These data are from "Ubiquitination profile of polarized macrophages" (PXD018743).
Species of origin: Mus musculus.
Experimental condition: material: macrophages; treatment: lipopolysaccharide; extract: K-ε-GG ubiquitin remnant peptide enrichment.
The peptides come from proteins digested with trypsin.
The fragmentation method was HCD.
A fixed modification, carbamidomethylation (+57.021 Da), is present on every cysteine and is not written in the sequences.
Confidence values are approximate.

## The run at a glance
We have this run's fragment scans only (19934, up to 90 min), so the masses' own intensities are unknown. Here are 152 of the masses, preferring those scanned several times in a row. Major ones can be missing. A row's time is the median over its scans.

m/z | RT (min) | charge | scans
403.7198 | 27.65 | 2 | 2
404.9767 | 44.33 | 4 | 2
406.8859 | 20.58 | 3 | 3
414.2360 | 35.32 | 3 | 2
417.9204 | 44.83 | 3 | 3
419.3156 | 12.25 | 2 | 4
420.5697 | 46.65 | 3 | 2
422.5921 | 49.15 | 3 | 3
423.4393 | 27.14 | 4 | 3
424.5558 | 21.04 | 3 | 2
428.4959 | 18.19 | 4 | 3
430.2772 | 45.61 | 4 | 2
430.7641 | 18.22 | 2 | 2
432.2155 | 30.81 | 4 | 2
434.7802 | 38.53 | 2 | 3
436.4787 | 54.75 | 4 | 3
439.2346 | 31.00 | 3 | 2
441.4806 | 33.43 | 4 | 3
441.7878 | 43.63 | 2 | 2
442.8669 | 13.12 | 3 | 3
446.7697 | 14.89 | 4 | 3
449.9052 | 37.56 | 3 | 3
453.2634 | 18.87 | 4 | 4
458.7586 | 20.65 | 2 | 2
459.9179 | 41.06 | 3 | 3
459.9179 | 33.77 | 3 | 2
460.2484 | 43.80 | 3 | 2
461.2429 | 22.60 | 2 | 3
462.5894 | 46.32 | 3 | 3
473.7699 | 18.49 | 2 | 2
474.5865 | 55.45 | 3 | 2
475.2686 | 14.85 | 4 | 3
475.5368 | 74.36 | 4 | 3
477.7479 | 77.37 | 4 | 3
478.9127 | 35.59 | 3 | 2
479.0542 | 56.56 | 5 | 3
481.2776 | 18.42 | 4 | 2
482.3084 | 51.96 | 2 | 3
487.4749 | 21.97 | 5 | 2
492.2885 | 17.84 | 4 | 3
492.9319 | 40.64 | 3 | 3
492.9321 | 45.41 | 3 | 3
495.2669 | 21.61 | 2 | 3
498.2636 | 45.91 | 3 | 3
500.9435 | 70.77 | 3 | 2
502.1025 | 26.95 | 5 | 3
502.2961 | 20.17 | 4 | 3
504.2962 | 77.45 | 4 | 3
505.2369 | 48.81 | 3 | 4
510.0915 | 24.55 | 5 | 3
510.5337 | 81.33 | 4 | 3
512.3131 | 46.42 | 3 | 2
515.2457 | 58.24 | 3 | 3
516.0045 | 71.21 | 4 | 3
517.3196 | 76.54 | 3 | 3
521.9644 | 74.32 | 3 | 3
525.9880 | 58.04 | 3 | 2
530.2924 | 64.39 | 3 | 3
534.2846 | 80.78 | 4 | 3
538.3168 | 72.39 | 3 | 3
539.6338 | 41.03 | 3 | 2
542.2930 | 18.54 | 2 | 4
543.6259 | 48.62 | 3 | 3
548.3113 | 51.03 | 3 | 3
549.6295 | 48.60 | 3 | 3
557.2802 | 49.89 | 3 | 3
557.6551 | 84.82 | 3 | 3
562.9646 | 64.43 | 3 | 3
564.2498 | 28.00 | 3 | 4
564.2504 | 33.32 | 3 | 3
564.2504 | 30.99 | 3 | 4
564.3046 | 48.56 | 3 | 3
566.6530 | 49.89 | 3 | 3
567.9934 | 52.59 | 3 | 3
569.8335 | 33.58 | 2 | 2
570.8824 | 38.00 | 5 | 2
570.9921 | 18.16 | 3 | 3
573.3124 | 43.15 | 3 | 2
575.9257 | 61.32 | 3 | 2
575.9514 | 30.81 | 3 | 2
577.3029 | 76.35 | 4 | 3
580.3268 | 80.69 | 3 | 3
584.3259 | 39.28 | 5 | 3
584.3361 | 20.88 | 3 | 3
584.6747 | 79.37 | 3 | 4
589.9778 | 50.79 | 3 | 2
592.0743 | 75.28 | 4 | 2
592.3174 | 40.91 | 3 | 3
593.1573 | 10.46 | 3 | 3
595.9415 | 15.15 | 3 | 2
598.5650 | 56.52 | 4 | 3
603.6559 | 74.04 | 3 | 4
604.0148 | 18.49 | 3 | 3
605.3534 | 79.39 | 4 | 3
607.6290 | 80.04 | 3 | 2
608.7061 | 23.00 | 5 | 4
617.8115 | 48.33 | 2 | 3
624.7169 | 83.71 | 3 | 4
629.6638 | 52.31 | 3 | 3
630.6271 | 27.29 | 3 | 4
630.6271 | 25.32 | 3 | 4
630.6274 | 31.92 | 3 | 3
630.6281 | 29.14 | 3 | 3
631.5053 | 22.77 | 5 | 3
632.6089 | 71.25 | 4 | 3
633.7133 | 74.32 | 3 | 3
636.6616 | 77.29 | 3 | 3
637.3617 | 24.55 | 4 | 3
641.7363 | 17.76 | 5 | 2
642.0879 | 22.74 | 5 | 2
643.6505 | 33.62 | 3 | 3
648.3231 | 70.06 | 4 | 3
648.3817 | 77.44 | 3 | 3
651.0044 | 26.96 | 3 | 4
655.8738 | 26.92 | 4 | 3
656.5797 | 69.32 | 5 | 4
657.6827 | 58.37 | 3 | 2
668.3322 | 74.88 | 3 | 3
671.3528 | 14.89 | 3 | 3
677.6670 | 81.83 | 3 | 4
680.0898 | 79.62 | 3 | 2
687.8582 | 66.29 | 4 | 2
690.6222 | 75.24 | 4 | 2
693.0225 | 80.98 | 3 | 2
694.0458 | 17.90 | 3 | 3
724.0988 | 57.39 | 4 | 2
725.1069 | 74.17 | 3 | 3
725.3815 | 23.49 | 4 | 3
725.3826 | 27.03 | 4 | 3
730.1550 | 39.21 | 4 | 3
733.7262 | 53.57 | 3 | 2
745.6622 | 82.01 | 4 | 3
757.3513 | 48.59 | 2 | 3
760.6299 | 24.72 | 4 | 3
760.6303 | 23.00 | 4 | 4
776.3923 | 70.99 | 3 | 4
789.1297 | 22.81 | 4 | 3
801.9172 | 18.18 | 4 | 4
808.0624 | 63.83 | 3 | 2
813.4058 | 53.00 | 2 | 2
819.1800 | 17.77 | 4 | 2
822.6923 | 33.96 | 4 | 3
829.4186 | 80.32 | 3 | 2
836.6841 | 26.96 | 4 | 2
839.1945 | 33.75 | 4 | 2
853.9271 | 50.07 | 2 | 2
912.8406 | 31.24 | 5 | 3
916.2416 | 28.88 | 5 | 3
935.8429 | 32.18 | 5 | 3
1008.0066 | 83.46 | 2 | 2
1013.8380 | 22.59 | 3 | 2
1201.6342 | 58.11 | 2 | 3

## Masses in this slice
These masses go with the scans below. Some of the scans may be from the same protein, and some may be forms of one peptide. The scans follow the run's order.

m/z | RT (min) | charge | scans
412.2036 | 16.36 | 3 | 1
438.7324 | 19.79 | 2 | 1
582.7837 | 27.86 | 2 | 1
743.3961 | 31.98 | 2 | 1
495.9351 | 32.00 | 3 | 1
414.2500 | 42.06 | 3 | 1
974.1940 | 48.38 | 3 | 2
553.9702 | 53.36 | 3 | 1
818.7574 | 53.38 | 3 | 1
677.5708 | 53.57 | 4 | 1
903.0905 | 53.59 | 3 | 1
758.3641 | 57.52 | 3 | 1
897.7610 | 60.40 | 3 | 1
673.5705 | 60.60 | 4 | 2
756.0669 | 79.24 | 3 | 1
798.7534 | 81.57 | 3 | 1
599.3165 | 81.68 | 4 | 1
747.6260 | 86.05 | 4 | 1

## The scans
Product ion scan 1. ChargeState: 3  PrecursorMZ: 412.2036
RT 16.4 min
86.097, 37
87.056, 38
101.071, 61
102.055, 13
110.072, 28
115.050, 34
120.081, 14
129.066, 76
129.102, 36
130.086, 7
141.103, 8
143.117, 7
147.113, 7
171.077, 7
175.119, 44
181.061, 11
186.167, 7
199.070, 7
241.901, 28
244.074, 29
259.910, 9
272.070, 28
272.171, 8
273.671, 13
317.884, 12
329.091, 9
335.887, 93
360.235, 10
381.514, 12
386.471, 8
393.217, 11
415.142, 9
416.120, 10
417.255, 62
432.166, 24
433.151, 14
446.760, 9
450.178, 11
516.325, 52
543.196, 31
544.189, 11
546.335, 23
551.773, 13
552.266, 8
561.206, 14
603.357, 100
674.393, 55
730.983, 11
Assignments: {"a1+": 101.07, "y1+": 175.12, "b2-NH3+": 272.07, "b3-NH3+": 329.09, "y6-NH3++": 393.22, "b4-H2O+": 415.14, "b4-NH3+": 416.12, "y2+": 417.26, "b4+": 433.15, "y3+": 516.33, "b5-H2O+": 543.20, "b5+": 561.21, "y4+": 603.36, "y5+": 674.39}
Top hit: QCGSQASVK[+114.0429]R
Certainty: almost certain
From: Conserved oligomeric Golgi complex subunit 2 (Cog2, Q921L5)

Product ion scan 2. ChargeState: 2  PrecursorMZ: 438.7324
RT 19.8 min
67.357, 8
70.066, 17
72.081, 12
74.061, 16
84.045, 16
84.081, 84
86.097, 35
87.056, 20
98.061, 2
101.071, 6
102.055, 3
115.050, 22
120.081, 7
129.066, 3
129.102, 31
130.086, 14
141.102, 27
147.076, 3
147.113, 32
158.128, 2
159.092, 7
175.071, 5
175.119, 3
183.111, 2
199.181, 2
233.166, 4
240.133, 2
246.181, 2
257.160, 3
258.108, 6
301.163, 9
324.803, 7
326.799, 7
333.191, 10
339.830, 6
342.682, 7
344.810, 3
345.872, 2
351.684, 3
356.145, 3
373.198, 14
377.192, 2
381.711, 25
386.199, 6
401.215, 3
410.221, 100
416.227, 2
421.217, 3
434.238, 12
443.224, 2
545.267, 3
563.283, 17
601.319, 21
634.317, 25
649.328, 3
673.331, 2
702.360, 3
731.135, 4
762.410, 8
Assignments: none made
Top hit: not identified

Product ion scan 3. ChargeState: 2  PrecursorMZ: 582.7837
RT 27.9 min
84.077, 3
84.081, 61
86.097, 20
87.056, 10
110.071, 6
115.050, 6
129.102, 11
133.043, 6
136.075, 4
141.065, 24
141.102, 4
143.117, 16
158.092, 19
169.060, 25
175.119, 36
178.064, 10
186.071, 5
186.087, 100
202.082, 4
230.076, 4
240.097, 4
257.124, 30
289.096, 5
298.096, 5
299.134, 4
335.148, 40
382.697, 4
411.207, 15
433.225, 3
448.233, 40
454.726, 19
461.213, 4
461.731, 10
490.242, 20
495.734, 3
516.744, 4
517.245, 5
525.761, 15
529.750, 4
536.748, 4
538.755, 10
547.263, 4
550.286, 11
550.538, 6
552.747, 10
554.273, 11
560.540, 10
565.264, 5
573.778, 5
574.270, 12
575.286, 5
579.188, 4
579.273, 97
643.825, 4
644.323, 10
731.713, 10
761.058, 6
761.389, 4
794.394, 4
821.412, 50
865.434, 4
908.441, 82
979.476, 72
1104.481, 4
Assignments: {"imm(L/I)": 86.10, "imm(N)": 87.06, "imm(C(cam))": 133.04, "a2+": 158.09, "b2-NH3+": 169.06, "y1+": 175.12, "b2+": 186.09, "b3-NH3+": 240.10, "b3+": 257.12, "y2+": 335.15, "y5++": 411.21, "y3+": 448.23, "y6++": 454.73, "SK[+114.0429]M internal": 461.21, "y7++": 490.24, "y8-NH3++": 538.76, "y8++": 547.26, "parent-H2O++": 573.78, "parent-NH3++": 574.27, "y4+": 579.27, "y5+": 821.41, "y6+": 908.44, "y7+": 979.48}
Top hit: ANASK[+114.0429]MLCR
Certainty: almost certain
From: Cis-aconitate decarboxylase (Acod1, P54987)

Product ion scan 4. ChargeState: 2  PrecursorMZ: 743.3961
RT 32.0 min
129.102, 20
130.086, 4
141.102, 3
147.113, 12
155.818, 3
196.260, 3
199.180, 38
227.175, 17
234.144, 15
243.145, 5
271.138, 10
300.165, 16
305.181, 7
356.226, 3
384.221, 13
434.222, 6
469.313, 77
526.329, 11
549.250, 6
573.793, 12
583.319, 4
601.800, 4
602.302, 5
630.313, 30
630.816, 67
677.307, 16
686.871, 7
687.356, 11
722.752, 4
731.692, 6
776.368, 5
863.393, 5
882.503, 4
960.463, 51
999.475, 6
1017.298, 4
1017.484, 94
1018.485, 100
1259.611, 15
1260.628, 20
Assignments: {"y1-H2O+": 129.10, "y1-NH3+": 130.09, "y1+": 147.11, "a2+": 199.18, "b2+": 227.18, "y2+": 234.14, "K[+114.0429]G internal": 300.17, "y3+": 305.18, "LK[+114.0429] internal": 356.23, "y4+": 434.22, "b3+": 469.31, "b4+": 526.33, "y5+": 549.25, "y11++": 630.31, "y6+": 677.31, "y7+": 776.37, "y9+": 960.46, "y10-H2O+": 999.48, "y10+": 1017.48, "y10+ isotope": 1018.49, "y11+": 1259.61}
Top hit: LLK[+114.0429]GPSVQDEASK
Certainty: almost certain
From: Cis-aconitate decarboxylase (Acod1, P54987)

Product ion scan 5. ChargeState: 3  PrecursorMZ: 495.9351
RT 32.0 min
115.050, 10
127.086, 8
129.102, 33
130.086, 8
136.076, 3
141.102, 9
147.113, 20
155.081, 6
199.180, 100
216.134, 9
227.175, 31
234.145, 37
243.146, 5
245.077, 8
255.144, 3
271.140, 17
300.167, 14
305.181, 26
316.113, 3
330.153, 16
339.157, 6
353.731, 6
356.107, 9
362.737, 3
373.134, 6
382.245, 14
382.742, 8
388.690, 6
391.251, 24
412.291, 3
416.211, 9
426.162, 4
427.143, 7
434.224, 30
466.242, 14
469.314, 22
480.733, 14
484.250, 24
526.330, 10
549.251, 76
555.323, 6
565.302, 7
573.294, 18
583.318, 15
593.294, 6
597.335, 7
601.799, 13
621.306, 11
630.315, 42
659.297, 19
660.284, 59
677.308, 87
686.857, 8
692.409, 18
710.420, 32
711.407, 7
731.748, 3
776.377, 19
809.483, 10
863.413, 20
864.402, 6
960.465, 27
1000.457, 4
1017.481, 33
The same neutral mass as scan 4, in a different charge state and at about the same time. The peaks in common include scan 4's y3+, y4+, y5+, y6+, y7+, y9+, y10+ and y11++.
Assignments: {"GP-CO internal": 127.09, "y1-H2O+": 129.10, "y1-NH3+": 130.09, "y1+": 147.11, "GP internal": 155.08, "a2+": 199.18, "y2-H2O+": 216.13, "b2+": 227.18, "y2+": 234.15, "DE internal": 245.08, "K[+114.0429]G internal": 300.17, "y3+": 305.18, "DEA internal": 316.11, "y6-H2O++": 330.15, "y6++": 339.16, "QDE internal": 373.13, "y7++": 388.69, "y4-H2O+": 416.21, "y4+": 434.22, "b3+": 469.31, "y9++": 480.73, "K[+114.0429]GPS internal": 484.25, "b4+": 526.33, "y5+": 549.25, "y11-H2O++": 621.31, "y11++": 630.32, "y6-H2O+": 659.30, "y6-NH3+": 660.28, "y6+": 677.31, "y12++": 686.86, "b6-H2O+": 692.41, "b6+": 710.42, "y7+": 776.38, "b7+": 809.48, "y8+": 863.41, "y9+": 960.47, "y10-NH3+": 1000.46, "y10+": 1017.48}
Top hit: LLK[+114.0429]GPSVQDEASK
Certainty: almost certain
From: Cis-aconitate decarboxylase (Acod1, P54987)

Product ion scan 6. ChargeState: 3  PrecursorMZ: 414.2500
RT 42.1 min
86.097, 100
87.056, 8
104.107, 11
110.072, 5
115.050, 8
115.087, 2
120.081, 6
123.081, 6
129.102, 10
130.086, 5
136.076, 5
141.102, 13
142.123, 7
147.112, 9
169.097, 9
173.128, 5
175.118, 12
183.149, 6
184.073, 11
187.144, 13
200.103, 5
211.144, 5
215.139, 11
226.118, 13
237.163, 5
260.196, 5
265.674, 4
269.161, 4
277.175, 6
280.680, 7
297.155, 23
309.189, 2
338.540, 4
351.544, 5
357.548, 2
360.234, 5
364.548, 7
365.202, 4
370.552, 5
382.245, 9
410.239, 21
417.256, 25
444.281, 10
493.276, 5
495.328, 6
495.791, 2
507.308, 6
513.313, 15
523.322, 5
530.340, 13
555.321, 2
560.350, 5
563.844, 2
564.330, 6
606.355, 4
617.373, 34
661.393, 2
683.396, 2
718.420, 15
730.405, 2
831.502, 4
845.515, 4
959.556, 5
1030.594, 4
Assignments: {"imm(L/I)": 86.10, "PA-CO internal": 141.10, "PA internal": 169.10, "y1+": 175.12, "a2+": 183.15, "LT-CO internal": 187.14, "AGA internal": 200.10, "b2+": 211.14, "LT internal": 215.14, "PAG internal": 226.12, "y3++": 265.67, "PAGA internal": 297.16, "y4++": 309.19, "a5+": 382.25, "b5+": 410.24, "y2+": 417.26, "a6+": 495.33, "y3-NH3+": 513.31, "b6+": 523.32, "y3+": 530.34, "y10-H2O++": 555.32, "y10++": 564.33, "b7-H2O+": 606.36, "y4+": 617.37, "y5+": 718.42, "y6+": 831.50, "y8+": 959.56, "y9+": 1030.59}
Top hit: LPAGALTSIK[+114.0429]R
Certainty: almost certain
From: Patatin-like phospholipase domain-containing protein 7 (Pnpla7, A2AJ88)

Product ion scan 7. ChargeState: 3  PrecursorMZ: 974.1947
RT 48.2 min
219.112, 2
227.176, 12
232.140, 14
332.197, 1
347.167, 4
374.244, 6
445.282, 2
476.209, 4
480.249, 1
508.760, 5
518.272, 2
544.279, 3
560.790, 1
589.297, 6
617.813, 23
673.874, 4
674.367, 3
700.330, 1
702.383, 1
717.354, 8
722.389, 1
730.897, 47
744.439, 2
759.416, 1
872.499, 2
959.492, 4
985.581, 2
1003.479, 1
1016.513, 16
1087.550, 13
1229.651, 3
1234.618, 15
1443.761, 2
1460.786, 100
Assignments: none made
Top hit: unknown

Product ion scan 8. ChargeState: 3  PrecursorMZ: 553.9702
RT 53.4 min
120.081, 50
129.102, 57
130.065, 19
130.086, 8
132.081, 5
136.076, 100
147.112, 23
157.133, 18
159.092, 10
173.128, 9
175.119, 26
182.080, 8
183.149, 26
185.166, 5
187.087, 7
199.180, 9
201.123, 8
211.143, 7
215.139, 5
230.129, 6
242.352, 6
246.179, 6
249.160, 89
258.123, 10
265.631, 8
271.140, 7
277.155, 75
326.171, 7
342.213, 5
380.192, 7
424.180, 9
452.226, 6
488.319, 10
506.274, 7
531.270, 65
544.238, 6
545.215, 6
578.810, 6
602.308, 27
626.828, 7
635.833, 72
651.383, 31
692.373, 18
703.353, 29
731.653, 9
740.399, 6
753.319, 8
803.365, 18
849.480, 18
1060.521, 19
Assignments: none made
Top hit: unknown

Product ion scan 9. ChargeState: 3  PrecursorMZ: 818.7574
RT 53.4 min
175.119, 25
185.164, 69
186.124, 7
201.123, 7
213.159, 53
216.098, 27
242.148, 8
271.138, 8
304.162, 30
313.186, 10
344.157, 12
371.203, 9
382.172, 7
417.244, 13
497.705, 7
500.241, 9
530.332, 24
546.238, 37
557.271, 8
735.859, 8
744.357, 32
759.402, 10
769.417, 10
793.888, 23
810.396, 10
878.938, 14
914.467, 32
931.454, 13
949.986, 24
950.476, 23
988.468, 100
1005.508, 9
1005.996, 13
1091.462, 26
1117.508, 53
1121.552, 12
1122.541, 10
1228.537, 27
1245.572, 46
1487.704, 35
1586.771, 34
Assignments: {"y1+": 175.12, "a2+": 185.16, "LS internal": 201.12, "b2+": 213.16, "SQ internal": 216.10, "AAV internal": 242.15, "QAA internal": 271.14, "y2+": 304.16, "AAAV internal": 313.19, "SQQ internal": 344.16, "y6-H2O++": 371.20, "y3+": 417.24, "y4+": 530.33, "K[+114.0429]QEG internal": 557.27, "y12++": 744.36, "y6+": 759.40, "b8+": 769.42, "y13++": 793.89, "y15++": 878.94, "y16++": 914.47, "y8+": 931.45, "y17++": 949.99, "y9+": 988.47, "y18-NH3++": 1005.51, "y10+": 1117.51, "y20++": 1121.55, "y11-NH3+": 1228.54, "y11+": 1245.57, "y12+": 1487.70, "y13+": 1586.77}
Top hit: VLSQQAAAVVK[+114.0429]QEGGDNDLIER
Certainty: almost certain
From: Adenylosuccinate lyase (Adsl, P54822)

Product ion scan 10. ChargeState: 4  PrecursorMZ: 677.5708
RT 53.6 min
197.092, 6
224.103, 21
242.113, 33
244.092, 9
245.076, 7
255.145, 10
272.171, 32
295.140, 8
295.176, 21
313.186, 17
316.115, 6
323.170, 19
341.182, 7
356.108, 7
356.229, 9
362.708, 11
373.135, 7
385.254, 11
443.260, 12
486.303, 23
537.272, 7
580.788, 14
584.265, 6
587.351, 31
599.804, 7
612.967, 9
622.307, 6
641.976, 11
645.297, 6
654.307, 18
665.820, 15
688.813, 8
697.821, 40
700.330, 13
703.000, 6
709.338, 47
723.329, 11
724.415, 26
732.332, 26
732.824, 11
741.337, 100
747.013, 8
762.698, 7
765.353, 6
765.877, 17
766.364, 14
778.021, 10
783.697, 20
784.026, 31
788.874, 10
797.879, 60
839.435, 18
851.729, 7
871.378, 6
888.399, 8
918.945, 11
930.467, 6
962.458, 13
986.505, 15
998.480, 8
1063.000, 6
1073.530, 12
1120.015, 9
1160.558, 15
Assignments: {"b3-H2O+": 224.10, "b3+": 242.11, "QD internal": 244.09, "DE internal": 245.08, "y2-NH3+": 255.15, "y2+": 272.17, "a4+": 313.19, "DEA internal": 316.12, "b4-H2O+": 323.17, "b4+": 341.18, "K[+114.0429]L internal": 356.23, "y6++": 362.71, "QDE internal": 373.14, "y3+": 385.25, "SK[+114.0429]L internal": 443.26, "y4+": 486.30, "y9++": 537.27, "y10++": 580.79, "b6+": 584.27, "y5+": 587.35, "y15+++": 612.97, "y11-CH4SO++": 622.31, "y16+++": 641.98, "y11-H2O++": 645.30, "y11++": 654.31, "y12-CH4SO++": 665.82, "y12-H2O++": 688.81, "y12++": 697.82, "y13-CH4SO++": 709.34, "y6+": 724.42, "y13-H2O++": 732.33, "y13-NH3++": 732.82, "y13++": 741.34, "y19+++": 747.01, "b14-H2O++": 765.35, "y14-CH4SO++": 765.88, "y14-H2O++": 788.87, "y14++": 797.88, "y7+": 839.44, "y22+++": 851.73, "b9+": 871.38, "y15++": 918.95, "y16-CH4SO++": 930.47, "y16++": 962.46, "y8+": 986.51, "y9+": 1073.53, "y19++": 1120.02, "y10+": 1160.56}
Top hit: GPSVQDEASK[+114.0429]LSSM[+15.9949]SSFDHTTLPR
Certainty: almost certain
From: Cis-aconitate decarboxylase (Acod1, P54987)

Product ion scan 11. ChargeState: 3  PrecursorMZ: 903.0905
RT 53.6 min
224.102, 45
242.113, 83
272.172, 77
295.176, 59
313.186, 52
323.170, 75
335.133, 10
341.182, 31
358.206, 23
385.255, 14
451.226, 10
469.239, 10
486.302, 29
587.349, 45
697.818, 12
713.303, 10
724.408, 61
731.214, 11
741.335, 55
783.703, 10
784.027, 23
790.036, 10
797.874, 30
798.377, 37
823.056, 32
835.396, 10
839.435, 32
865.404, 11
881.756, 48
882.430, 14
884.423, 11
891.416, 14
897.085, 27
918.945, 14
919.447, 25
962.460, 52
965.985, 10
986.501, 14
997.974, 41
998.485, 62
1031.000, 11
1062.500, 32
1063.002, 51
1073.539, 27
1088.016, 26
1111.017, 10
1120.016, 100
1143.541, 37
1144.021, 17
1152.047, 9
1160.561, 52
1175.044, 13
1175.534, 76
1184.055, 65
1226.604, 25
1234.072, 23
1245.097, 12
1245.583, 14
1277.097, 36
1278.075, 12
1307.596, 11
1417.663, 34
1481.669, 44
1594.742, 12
Same neutral mass as scan 10, in a different charge state and at about the same time. Shared peaks include that scan's y9+, y10+, y12++, y13++, y14++, y15++, y16++ and y19++.
Assignments: {"b3-H2O+": 224.10, "b3+": 242.11, "y2+": 272.17, "a4+": 313.19, "b4-H2O+": 323.17, "b4+": 341.18, "y3+": 385.26, "b5-H2O+": 451.23, "b5+": 469.24, "y4+": 486.30, "y5+": 587.35, "y12++": 697.82, "b7+": 713.30, "y6+": 724.41, "y13++": 741.34, "y14++": 797.87, "y14++ isotope": 798.38, "y7+": 839.44, "parent-CH4SO+++": 881.76, "parent-H2O+++": 897.09, "y15++": 918.95, "y15++ isotope": 919.45, "y16++": 962.46, "y17-CH4SO++": 965.99, "y8+": 986.50, "y17++": 997.97, "y17++ isotope": 998.49, "y18++": 1062.50, "y18++ isotope": 1063.00, "y9+": 1073.54, "y19-CH4SO++": 1088.02, "y19-H2O++": 1111.02, "y19++": 1120.02, "y10-NH3+": 1143.54, "y20-CH4SO++": 1152.05, "y10+": 1160.56, "y20-H2O++": 1175.04, "y20-NH3++": 1175.53, "y20++": 1184.06, "b11+": 1226.60, "y22-CH4SO++": 1245.10, "y22++": 1277.10, "y11+": 1307.60, "y13-CH4SO+": 1417.66, "y13+": 1481.67, "y14+": 1594.74}
Top hit: GPSVQDEASK[+114.0429]LSSM[+15.9949]SSFDHTTLPR
Certainty: almost certain
From: Cis-aconitate decarboxylase (Acod1, P54987)

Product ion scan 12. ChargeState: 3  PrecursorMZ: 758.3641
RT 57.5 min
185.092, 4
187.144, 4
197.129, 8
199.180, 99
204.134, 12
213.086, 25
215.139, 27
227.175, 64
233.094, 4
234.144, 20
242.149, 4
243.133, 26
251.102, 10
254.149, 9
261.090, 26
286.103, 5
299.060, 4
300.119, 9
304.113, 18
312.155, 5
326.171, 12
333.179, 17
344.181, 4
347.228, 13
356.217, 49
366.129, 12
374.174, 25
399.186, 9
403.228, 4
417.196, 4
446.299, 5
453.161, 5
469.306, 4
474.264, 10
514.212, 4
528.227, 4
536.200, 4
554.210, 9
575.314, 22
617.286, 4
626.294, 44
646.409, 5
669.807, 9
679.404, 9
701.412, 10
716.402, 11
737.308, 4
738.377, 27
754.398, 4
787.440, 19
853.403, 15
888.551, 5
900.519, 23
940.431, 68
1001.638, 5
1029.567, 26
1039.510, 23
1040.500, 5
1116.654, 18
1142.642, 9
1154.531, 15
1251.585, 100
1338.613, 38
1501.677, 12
Assignments: {"SP internal": 185.09, "LT-CO internal": 187.14, "LT-H2O internal": 197.13, "a2+": 199.18, "y2+": 204.13, "PD internal": 213.09, "LT internal": 215.14, "b2+": 227.18, "LE internal": 243.13, "YS internal": 251.10, "TSD-H2O internal": 286.10, "SPD internal": 300.12, "TSD internal": 304.11, "PDV internal": 312.16, "ELT-H2O internal": 326.17, "y3+": 333.18, "ELT internal": 344.18, "b3+": 356.22, "SDY internal": 366.13, "SPDV internal": 399.19, "LTSD internal": 417.20, "SDYS internal": 453.16, "b4+": 469.31, "PDVSD internal": 514.21, "y4+": 575.31, "y10-H2O++": 617.29, "y10++": 626.29, "y11++": 669.81, "y5+": 738.38, "b7-H2O+": 754.40, "y6+": 853.40, "y7+": 940.43, "y8+": 1039.51, "y9+": 1154.53, "y10+": 1251.59, "y11+": 1338.61, "y12+": 1501.68}
Top hit: LLELTSDYSPDVSDYK[+114.0429]EGK
Certainty: almost certain
From: Coilin (Coil, Q5SU73)

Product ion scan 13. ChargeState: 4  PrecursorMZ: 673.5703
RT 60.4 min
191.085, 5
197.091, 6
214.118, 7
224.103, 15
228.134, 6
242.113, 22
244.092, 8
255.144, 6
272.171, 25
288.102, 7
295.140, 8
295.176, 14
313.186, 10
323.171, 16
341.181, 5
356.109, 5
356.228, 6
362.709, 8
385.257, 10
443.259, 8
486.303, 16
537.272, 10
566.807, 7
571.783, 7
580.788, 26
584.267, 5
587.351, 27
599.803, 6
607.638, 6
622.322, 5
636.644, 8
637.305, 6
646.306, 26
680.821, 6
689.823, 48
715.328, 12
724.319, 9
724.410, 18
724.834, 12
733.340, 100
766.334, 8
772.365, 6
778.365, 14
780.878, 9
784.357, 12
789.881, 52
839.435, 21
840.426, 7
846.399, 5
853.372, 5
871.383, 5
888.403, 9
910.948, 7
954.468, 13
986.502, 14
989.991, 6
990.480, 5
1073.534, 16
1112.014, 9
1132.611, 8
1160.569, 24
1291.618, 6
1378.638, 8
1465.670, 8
Against scan 11, this peptide measures about 16.00 Da lighter. Recurring here: scan 11's y3+, y4+, y5+, y6+, y7+, y8+, y9+ and y10+. Shifted by that mass, divided by the ion's charge: scan 11's y11+ to 1291.62, y12++ to 689.82, y13+ to 1465.67, y13++ to 733.34, y14++ to 789.88.
Assignments: {"a3+": 214.12, "b3-H2O+": 224.10, "VQ internal": 228.13, "b3+": 242.11, "QD internal": 244.09, "y2-NH3+": 255.14, "y2+": 272.17, "a4+": 313.19, "b4-H2O+": 323.17, "b4+": 341.18, "K[+114.0429]L internal": 356.23, "y6++": 362.71, "y3+": 385.26, "SK[+114.0429]L internal": 443.26, "y4+": 486.30, "y9++": 537.27, "y10-H2O++": 571.78, "y10++": 580.79, "b6+": 584.27, "y5+": 587.35, "y15+++": 607.64, "y16+++": 636.64, "y11-H2O++": 637.31, "y11++": 646.31, "y12-H2O++": 680.82, "y12++": 689.82, "y6+": 724.41, "y13-NH3++": 724.83, "y13++": 733.34, "b8-H2O+": 766.33, "y14-H2O++": 780.88, "y14++": 789.88, "y7+": 839.44, "y22+++": 846.40, "b9+": 871.38, "y15++": 910.95, "y16++": 954.47, "y8+": 986.50, "y17++": 989.99, "y9+": 1073.53, "y19++": 1112.01, "y10+": 1160.57, "y11+": 1291.62, "y12+": 1378.64, "y13+": 1465.67}
Top hit: GPSVQDEASK[+114.0429]LSSMSSFDHTTLPR
Certainty: almost certain
From: Cis-aconitate decarboxylase (Acod1, P54987)

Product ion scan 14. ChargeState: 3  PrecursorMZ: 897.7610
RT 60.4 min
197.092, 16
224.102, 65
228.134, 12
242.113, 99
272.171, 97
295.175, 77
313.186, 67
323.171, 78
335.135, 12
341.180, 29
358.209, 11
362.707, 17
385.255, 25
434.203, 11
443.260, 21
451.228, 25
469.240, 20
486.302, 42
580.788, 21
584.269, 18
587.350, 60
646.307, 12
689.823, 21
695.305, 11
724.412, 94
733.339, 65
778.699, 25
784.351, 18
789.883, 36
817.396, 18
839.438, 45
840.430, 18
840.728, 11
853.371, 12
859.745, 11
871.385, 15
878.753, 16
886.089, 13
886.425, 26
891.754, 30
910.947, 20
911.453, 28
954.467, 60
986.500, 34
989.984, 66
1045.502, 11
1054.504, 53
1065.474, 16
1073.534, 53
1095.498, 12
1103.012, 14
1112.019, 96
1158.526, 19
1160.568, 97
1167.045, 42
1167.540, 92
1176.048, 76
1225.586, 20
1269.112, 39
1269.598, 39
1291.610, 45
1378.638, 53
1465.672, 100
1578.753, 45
The same neutral mass as scan 13, in a different charge state and at about the same time. Recurring here: that scan's y12++, y13+, y13++, y14++, y15++, y16++, y17++ and y19++.
Assignments: {"b3-H2O+": 224.10, "VQ internal": 228.13, "b3+": 242.11, "y2+": 272.17, "a4+": 313.19, "b4-H2O+": 323.17, "b4+": 341.18, "y6++": 362.71, "y3+": 385.26, "SK[+114.0429]L internal": 443.26, "b5-H2O+": 451.23, "b5+": 469.24, "y4+": 486.30, "y10++": 580.79, "b6+": 584.27, "y5+": 587.35, "y11++": 646.31, "y12++": 689.82, "b7-H2O+": 695.31, "y6+": 724.41, "y13++": 733.34, "b8+": 784.35, "y14++": 789.88, "y21+++": 817.40, "y7+": 839.44, "b9-H2O+": 853.37, "b9+": 871.39, "y23+++": 878.75, "parent-H2O+++": 891.75, "y15++": 910.95, "y15++ isotope": 911.45, "y16++": 954.47, "y8+": 986.50, "y17++": 989.98, "y18-H2O++": 1045.50, "y18++": 1054.50, "y9+": 1073.53, "b10-H2O+": 1095.50, "y19-H2O++": 1103.01, "y19++": 1112.02, "y10+": 1160.57, "y20-H2O++": 1167.05, "y20-NH3++": 1167.54, "y20++": 1176.05, "y21++": 1225.59, "y11+": 1291.61, "y12+": 1378.64, "y13+": 1465.67, "y14+": 1578.75}
Top hit: GPSVQDEASK[+114.0429]LSSMSSFDHTTLPR
Certainty: almost certain
From: Cis-aconitate decarboxylase (Acod1, P54987)

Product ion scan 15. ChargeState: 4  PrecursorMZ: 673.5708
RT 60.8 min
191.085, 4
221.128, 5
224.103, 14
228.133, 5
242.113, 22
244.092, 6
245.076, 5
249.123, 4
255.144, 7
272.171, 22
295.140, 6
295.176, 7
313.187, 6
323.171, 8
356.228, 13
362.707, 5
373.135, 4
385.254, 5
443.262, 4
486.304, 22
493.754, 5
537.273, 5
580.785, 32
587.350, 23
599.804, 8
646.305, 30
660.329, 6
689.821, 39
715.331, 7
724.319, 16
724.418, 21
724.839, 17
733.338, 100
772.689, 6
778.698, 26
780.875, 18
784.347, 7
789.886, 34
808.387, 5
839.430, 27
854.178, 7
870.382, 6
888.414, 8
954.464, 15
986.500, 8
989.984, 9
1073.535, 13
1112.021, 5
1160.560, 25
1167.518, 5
Same precursor as scan 13 and at about the same time. Shared peaks include that scan's y10++, y11++, y12++, y13++, y14++, y16++, y17++ and y19++.
Assignments: {"b3-H2O+": 224.10, "VQ internal": 228.13, "b3+": 242.11, "QD internal": 244.09, "DE internal": 245.08, "y2-NH3+": 255.14, "y2+": 272.17, "b4-H2O+": 323.17, "K[+114.0429]L internal": 356.23, "y6++": 362.71, "QDE internal": 373.14, "y3+": 385.25, "SK[+114.0429]L internal": 443.26, "y4+": 486.30, "y8++": 493.75, "y9++": 537.27, "y10++": 580.79, "y5+": 587.35, "y11++": 646.31, "y17+++": 660.33, "y12++": 689.82, "y6+": 724.42, "y13++": 733.34, "y14-H2O++": 780.88, "b8+": 784.35, "y14++": 789.89, "y7+": 839.43, "y16++": 954.46, "y8+": 986.50, "y17++": 989.98, "y9+": 1073.54, "y19++": 1112.02, "y10+": 1160.56, "y20-NH3++": 1167.52}
Top hit: GPSVQDEASK[+114.0429]LSSMSSFDHTTLPR
Certainty: almost certain
From: Cis-aconitate decarboxylase (Acod1, P54987)

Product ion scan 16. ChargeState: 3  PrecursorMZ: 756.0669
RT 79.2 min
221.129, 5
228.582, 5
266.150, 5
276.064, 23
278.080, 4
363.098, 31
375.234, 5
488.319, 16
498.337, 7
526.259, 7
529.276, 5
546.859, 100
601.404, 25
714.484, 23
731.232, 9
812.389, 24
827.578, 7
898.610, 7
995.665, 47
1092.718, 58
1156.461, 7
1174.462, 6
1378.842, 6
Assignments: {"PPA internal": 266.15, "b2+": 276.06, "b3+": 363.10, "y3+": 375.23, "y4+": 488.32, "y9++": 498.34, "PGEK[+114.0429] internal": 526.26, "y10++": 546.86, "y5+": 601.40, "y6+": 714.48, "y7+": 827.58, "y8+": 898.61, "y9+": 995.67, "y10+": 1092.72, "b11-H2O+": 1156.46, "b11+": 1174.46, "y14+": 1378.84}
Top hit: CDSPGEK[+114.0429]GGATPPALLLLLSR
Certainty: almost certain
From: Vacuolar protein sorting-associated protein 51 homolog (Vps51, Q3UVL4)

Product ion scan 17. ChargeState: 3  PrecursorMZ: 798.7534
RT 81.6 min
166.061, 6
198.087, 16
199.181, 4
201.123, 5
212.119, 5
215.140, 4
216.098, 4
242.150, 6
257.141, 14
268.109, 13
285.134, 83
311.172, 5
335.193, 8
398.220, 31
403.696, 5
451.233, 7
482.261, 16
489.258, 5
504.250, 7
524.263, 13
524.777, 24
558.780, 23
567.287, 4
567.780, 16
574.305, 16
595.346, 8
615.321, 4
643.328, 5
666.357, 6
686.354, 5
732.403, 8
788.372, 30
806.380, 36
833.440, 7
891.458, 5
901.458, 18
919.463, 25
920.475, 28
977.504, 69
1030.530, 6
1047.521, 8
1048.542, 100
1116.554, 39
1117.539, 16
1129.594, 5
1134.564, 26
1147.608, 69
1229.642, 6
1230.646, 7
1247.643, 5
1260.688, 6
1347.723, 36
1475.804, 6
Assignments: {"QS-H2O internal": 198.09, "SI internal": 201.12, "TI internal": 215.14, "QS internal": 216.10, "IQ internal": 242.15, "a2+": 257.14, "b2+": 285.13, "y3+": 335.19, "b3+": 398.22, "b7++": 403.70, "b8-H2O++": 451.23, "y4+": 482.26, "y9++": 489.26, "b9++": 524.26, "y10++": 524.78, "b10-H2O++": 558.78, "b10++": 567.78, "y11++": 574.31, "y5+": 595.35, "b11-H2O++": 615.32, "y6+": 732.40, "b7-H2O+": 788.37, "b7+": 806.38, "y7+": 833.44, "b17-H2O++": 891.46, "b8-H2O+": 901.46, "b8+": 919.46, "y8+": 920.48, "y9+": 977.50, "b19++": 1030.53, "b9+": 1047.52, "y10+": 1048.54, "b10-H2O+": 1116.55, "b10-NH3+": 1117.54, "y11-H2O+": 1129.59, "b10+": 1134.56, "y11+": 1147.61, "b11-H2O+": 1229.64, "b11-H2O+ isotope": 1230.65, "b11+": 1247.64, "y12+": 1260.69, "y13+": 1347.72, "y14+": 1475.80}
Top hit: FHLGSYTIQSIVAGSTHLFSTK
Certainty: almost certain
From: Leucyl-cystinyl aminopeptidase (Lnpep, Q8C129)

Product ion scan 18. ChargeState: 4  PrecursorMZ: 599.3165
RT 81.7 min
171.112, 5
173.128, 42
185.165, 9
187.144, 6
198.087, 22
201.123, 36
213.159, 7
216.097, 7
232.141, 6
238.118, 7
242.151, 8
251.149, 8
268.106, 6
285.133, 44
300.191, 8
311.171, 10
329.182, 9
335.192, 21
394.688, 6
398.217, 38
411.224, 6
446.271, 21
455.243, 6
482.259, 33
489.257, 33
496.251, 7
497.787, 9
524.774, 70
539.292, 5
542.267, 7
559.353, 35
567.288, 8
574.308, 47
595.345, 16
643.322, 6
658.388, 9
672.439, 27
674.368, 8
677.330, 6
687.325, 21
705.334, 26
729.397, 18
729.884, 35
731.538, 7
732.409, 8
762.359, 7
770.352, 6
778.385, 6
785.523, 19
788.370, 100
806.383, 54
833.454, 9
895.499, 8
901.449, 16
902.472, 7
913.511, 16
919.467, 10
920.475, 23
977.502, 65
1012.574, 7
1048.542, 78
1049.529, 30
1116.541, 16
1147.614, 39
Same neutral mass as scan 17, in a different charge state and at about the same time. The peaks in common include that scan's y7+, y8+, y9+, y9++, y10+, y10++, y11+ and y11++.
Assignments: {"LG internal": 171.11, "SI-CO internal": 173.13, "IV-CO internal": 185.17, "QS-H2O internal": 198.09, "SI internal": 201.12, "IV internal": 213.16, "QS internal": 216.10, "IQ internal": 242.15, "HL internal": 251.15, "b2+": 285.13, "SIV internal": 300.19, "IQS-H2O internal": 311.17, "IQS internal": 329.18, "y3+": 335.19, "b7-H2O++": 394.69, "b3+": 398.22, "b4+": 455.24, "y4+": 482.26, "y9++": 489.26, "y10++": 524.77, "b5+": 542.27, "y11++": 574.31, "y5+": 595.35, "y13++": 674.37, "b6-H2O+": 687.33, "b6+": 705.33, "y14-H2O++": 729.40, "y14-NH3++": 729.88, "y6+": 732.41, "a7+": 778.39, "b7-H2O+": 788.37, "b7+": 806.38, "y7+": 833.45, "b8-H2O+": 901.45, "y8-H2O+": 902.47, "b8+": 919.47, "y8+": 920.48, "y9+": 977.50, "y10+": 1048.54, "b10-H2O+": 1116.54, "y11+": 1147.61}
Top hit: FHLGSYTIQSIVAGSTHLFSTK
Certainty: almost certain
From: Leucyl-cystinyl aminopeptidase (Lnpep, Q8C129)

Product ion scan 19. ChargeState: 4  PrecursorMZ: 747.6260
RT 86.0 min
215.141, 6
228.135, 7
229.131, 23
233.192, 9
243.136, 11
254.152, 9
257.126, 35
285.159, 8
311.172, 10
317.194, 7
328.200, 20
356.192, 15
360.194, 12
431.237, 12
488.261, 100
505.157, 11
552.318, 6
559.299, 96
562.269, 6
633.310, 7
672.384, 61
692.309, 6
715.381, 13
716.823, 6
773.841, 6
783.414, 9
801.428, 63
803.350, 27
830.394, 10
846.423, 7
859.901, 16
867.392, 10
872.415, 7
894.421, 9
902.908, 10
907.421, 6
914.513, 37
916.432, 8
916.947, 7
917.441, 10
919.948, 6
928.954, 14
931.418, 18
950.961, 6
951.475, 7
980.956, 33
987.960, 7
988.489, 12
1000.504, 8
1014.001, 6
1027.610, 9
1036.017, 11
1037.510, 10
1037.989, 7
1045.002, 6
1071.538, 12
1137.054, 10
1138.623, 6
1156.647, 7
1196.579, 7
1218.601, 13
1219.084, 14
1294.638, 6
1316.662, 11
Assignments: none made
Top hit: unknown

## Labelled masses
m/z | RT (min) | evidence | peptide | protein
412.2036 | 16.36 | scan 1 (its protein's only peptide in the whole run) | QCGSQASVK[+114.0429]R | Cog2 (rests on one peptide)
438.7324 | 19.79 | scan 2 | not assigned | -
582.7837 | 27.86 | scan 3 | ANASK[+114.0429]MLCR | Acod1
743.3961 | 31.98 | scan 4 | LLK[+114.0429]GPSVQDEASK | Acod1
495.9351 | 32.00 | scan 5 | LLK[+114.0429]GPSVQDEASK | Acod1
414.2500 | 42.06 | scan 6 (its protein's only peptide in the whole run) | LPAGALTSIK[+114.0429]R | Pnpla7 (rests on one peptide)
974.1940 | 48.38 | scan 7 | not assigned | -
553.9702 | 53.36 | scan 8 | not assigned | -
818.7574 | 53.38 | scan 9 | VLSQQAAAVVK[+114.0429]QEGGDNDLIER | Adsl
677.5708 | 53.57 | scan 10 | GPSVQDEASK[+114.0429]LSSM[+15.9949]SSFDHTTLPR | Acod1
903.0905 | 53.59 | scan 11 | GPSVQDEASK[+114.0429]LSSM[+15.9949]SSFDHTTLPR | Acod1
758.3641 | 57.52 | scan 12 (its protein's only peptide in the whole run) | LLELTSDYSPDVSDYK[+114.0429]EGK | Coil (rests on one peptide)
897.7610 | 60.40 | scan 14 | GPSVQDEASK[+114.0429]LSSMSSFDHTTLPR | Acod1
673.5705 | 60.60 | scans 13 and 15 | GPSVQDEASK[+114.0429]LSSMSSFDHTTLPR | Acod1
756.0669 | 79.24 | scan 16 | CDSPGEK[+114.0429]GGATPPALLLLLSR | Vps51
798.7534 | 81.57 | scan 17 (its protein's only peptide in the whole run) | FHLGSYTIQSIVAGSTHLFSTK | Lnpep (rests on one peptide)
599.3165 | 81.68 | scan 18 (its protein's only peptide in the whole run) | FHLGSYTIQSIVAGSTHLFSTK | Lnpep (rests on one peptide)
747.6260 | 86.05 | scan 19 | not assigned | -

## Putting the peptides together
- Scans 3, 4, 5, 10, 11, 13, 14 and 15: 3 peptides of Cis-aconitate decarboxylase (Acod1, P54987). These scans cover residues 425-433 and 458-484 of its 488 residues.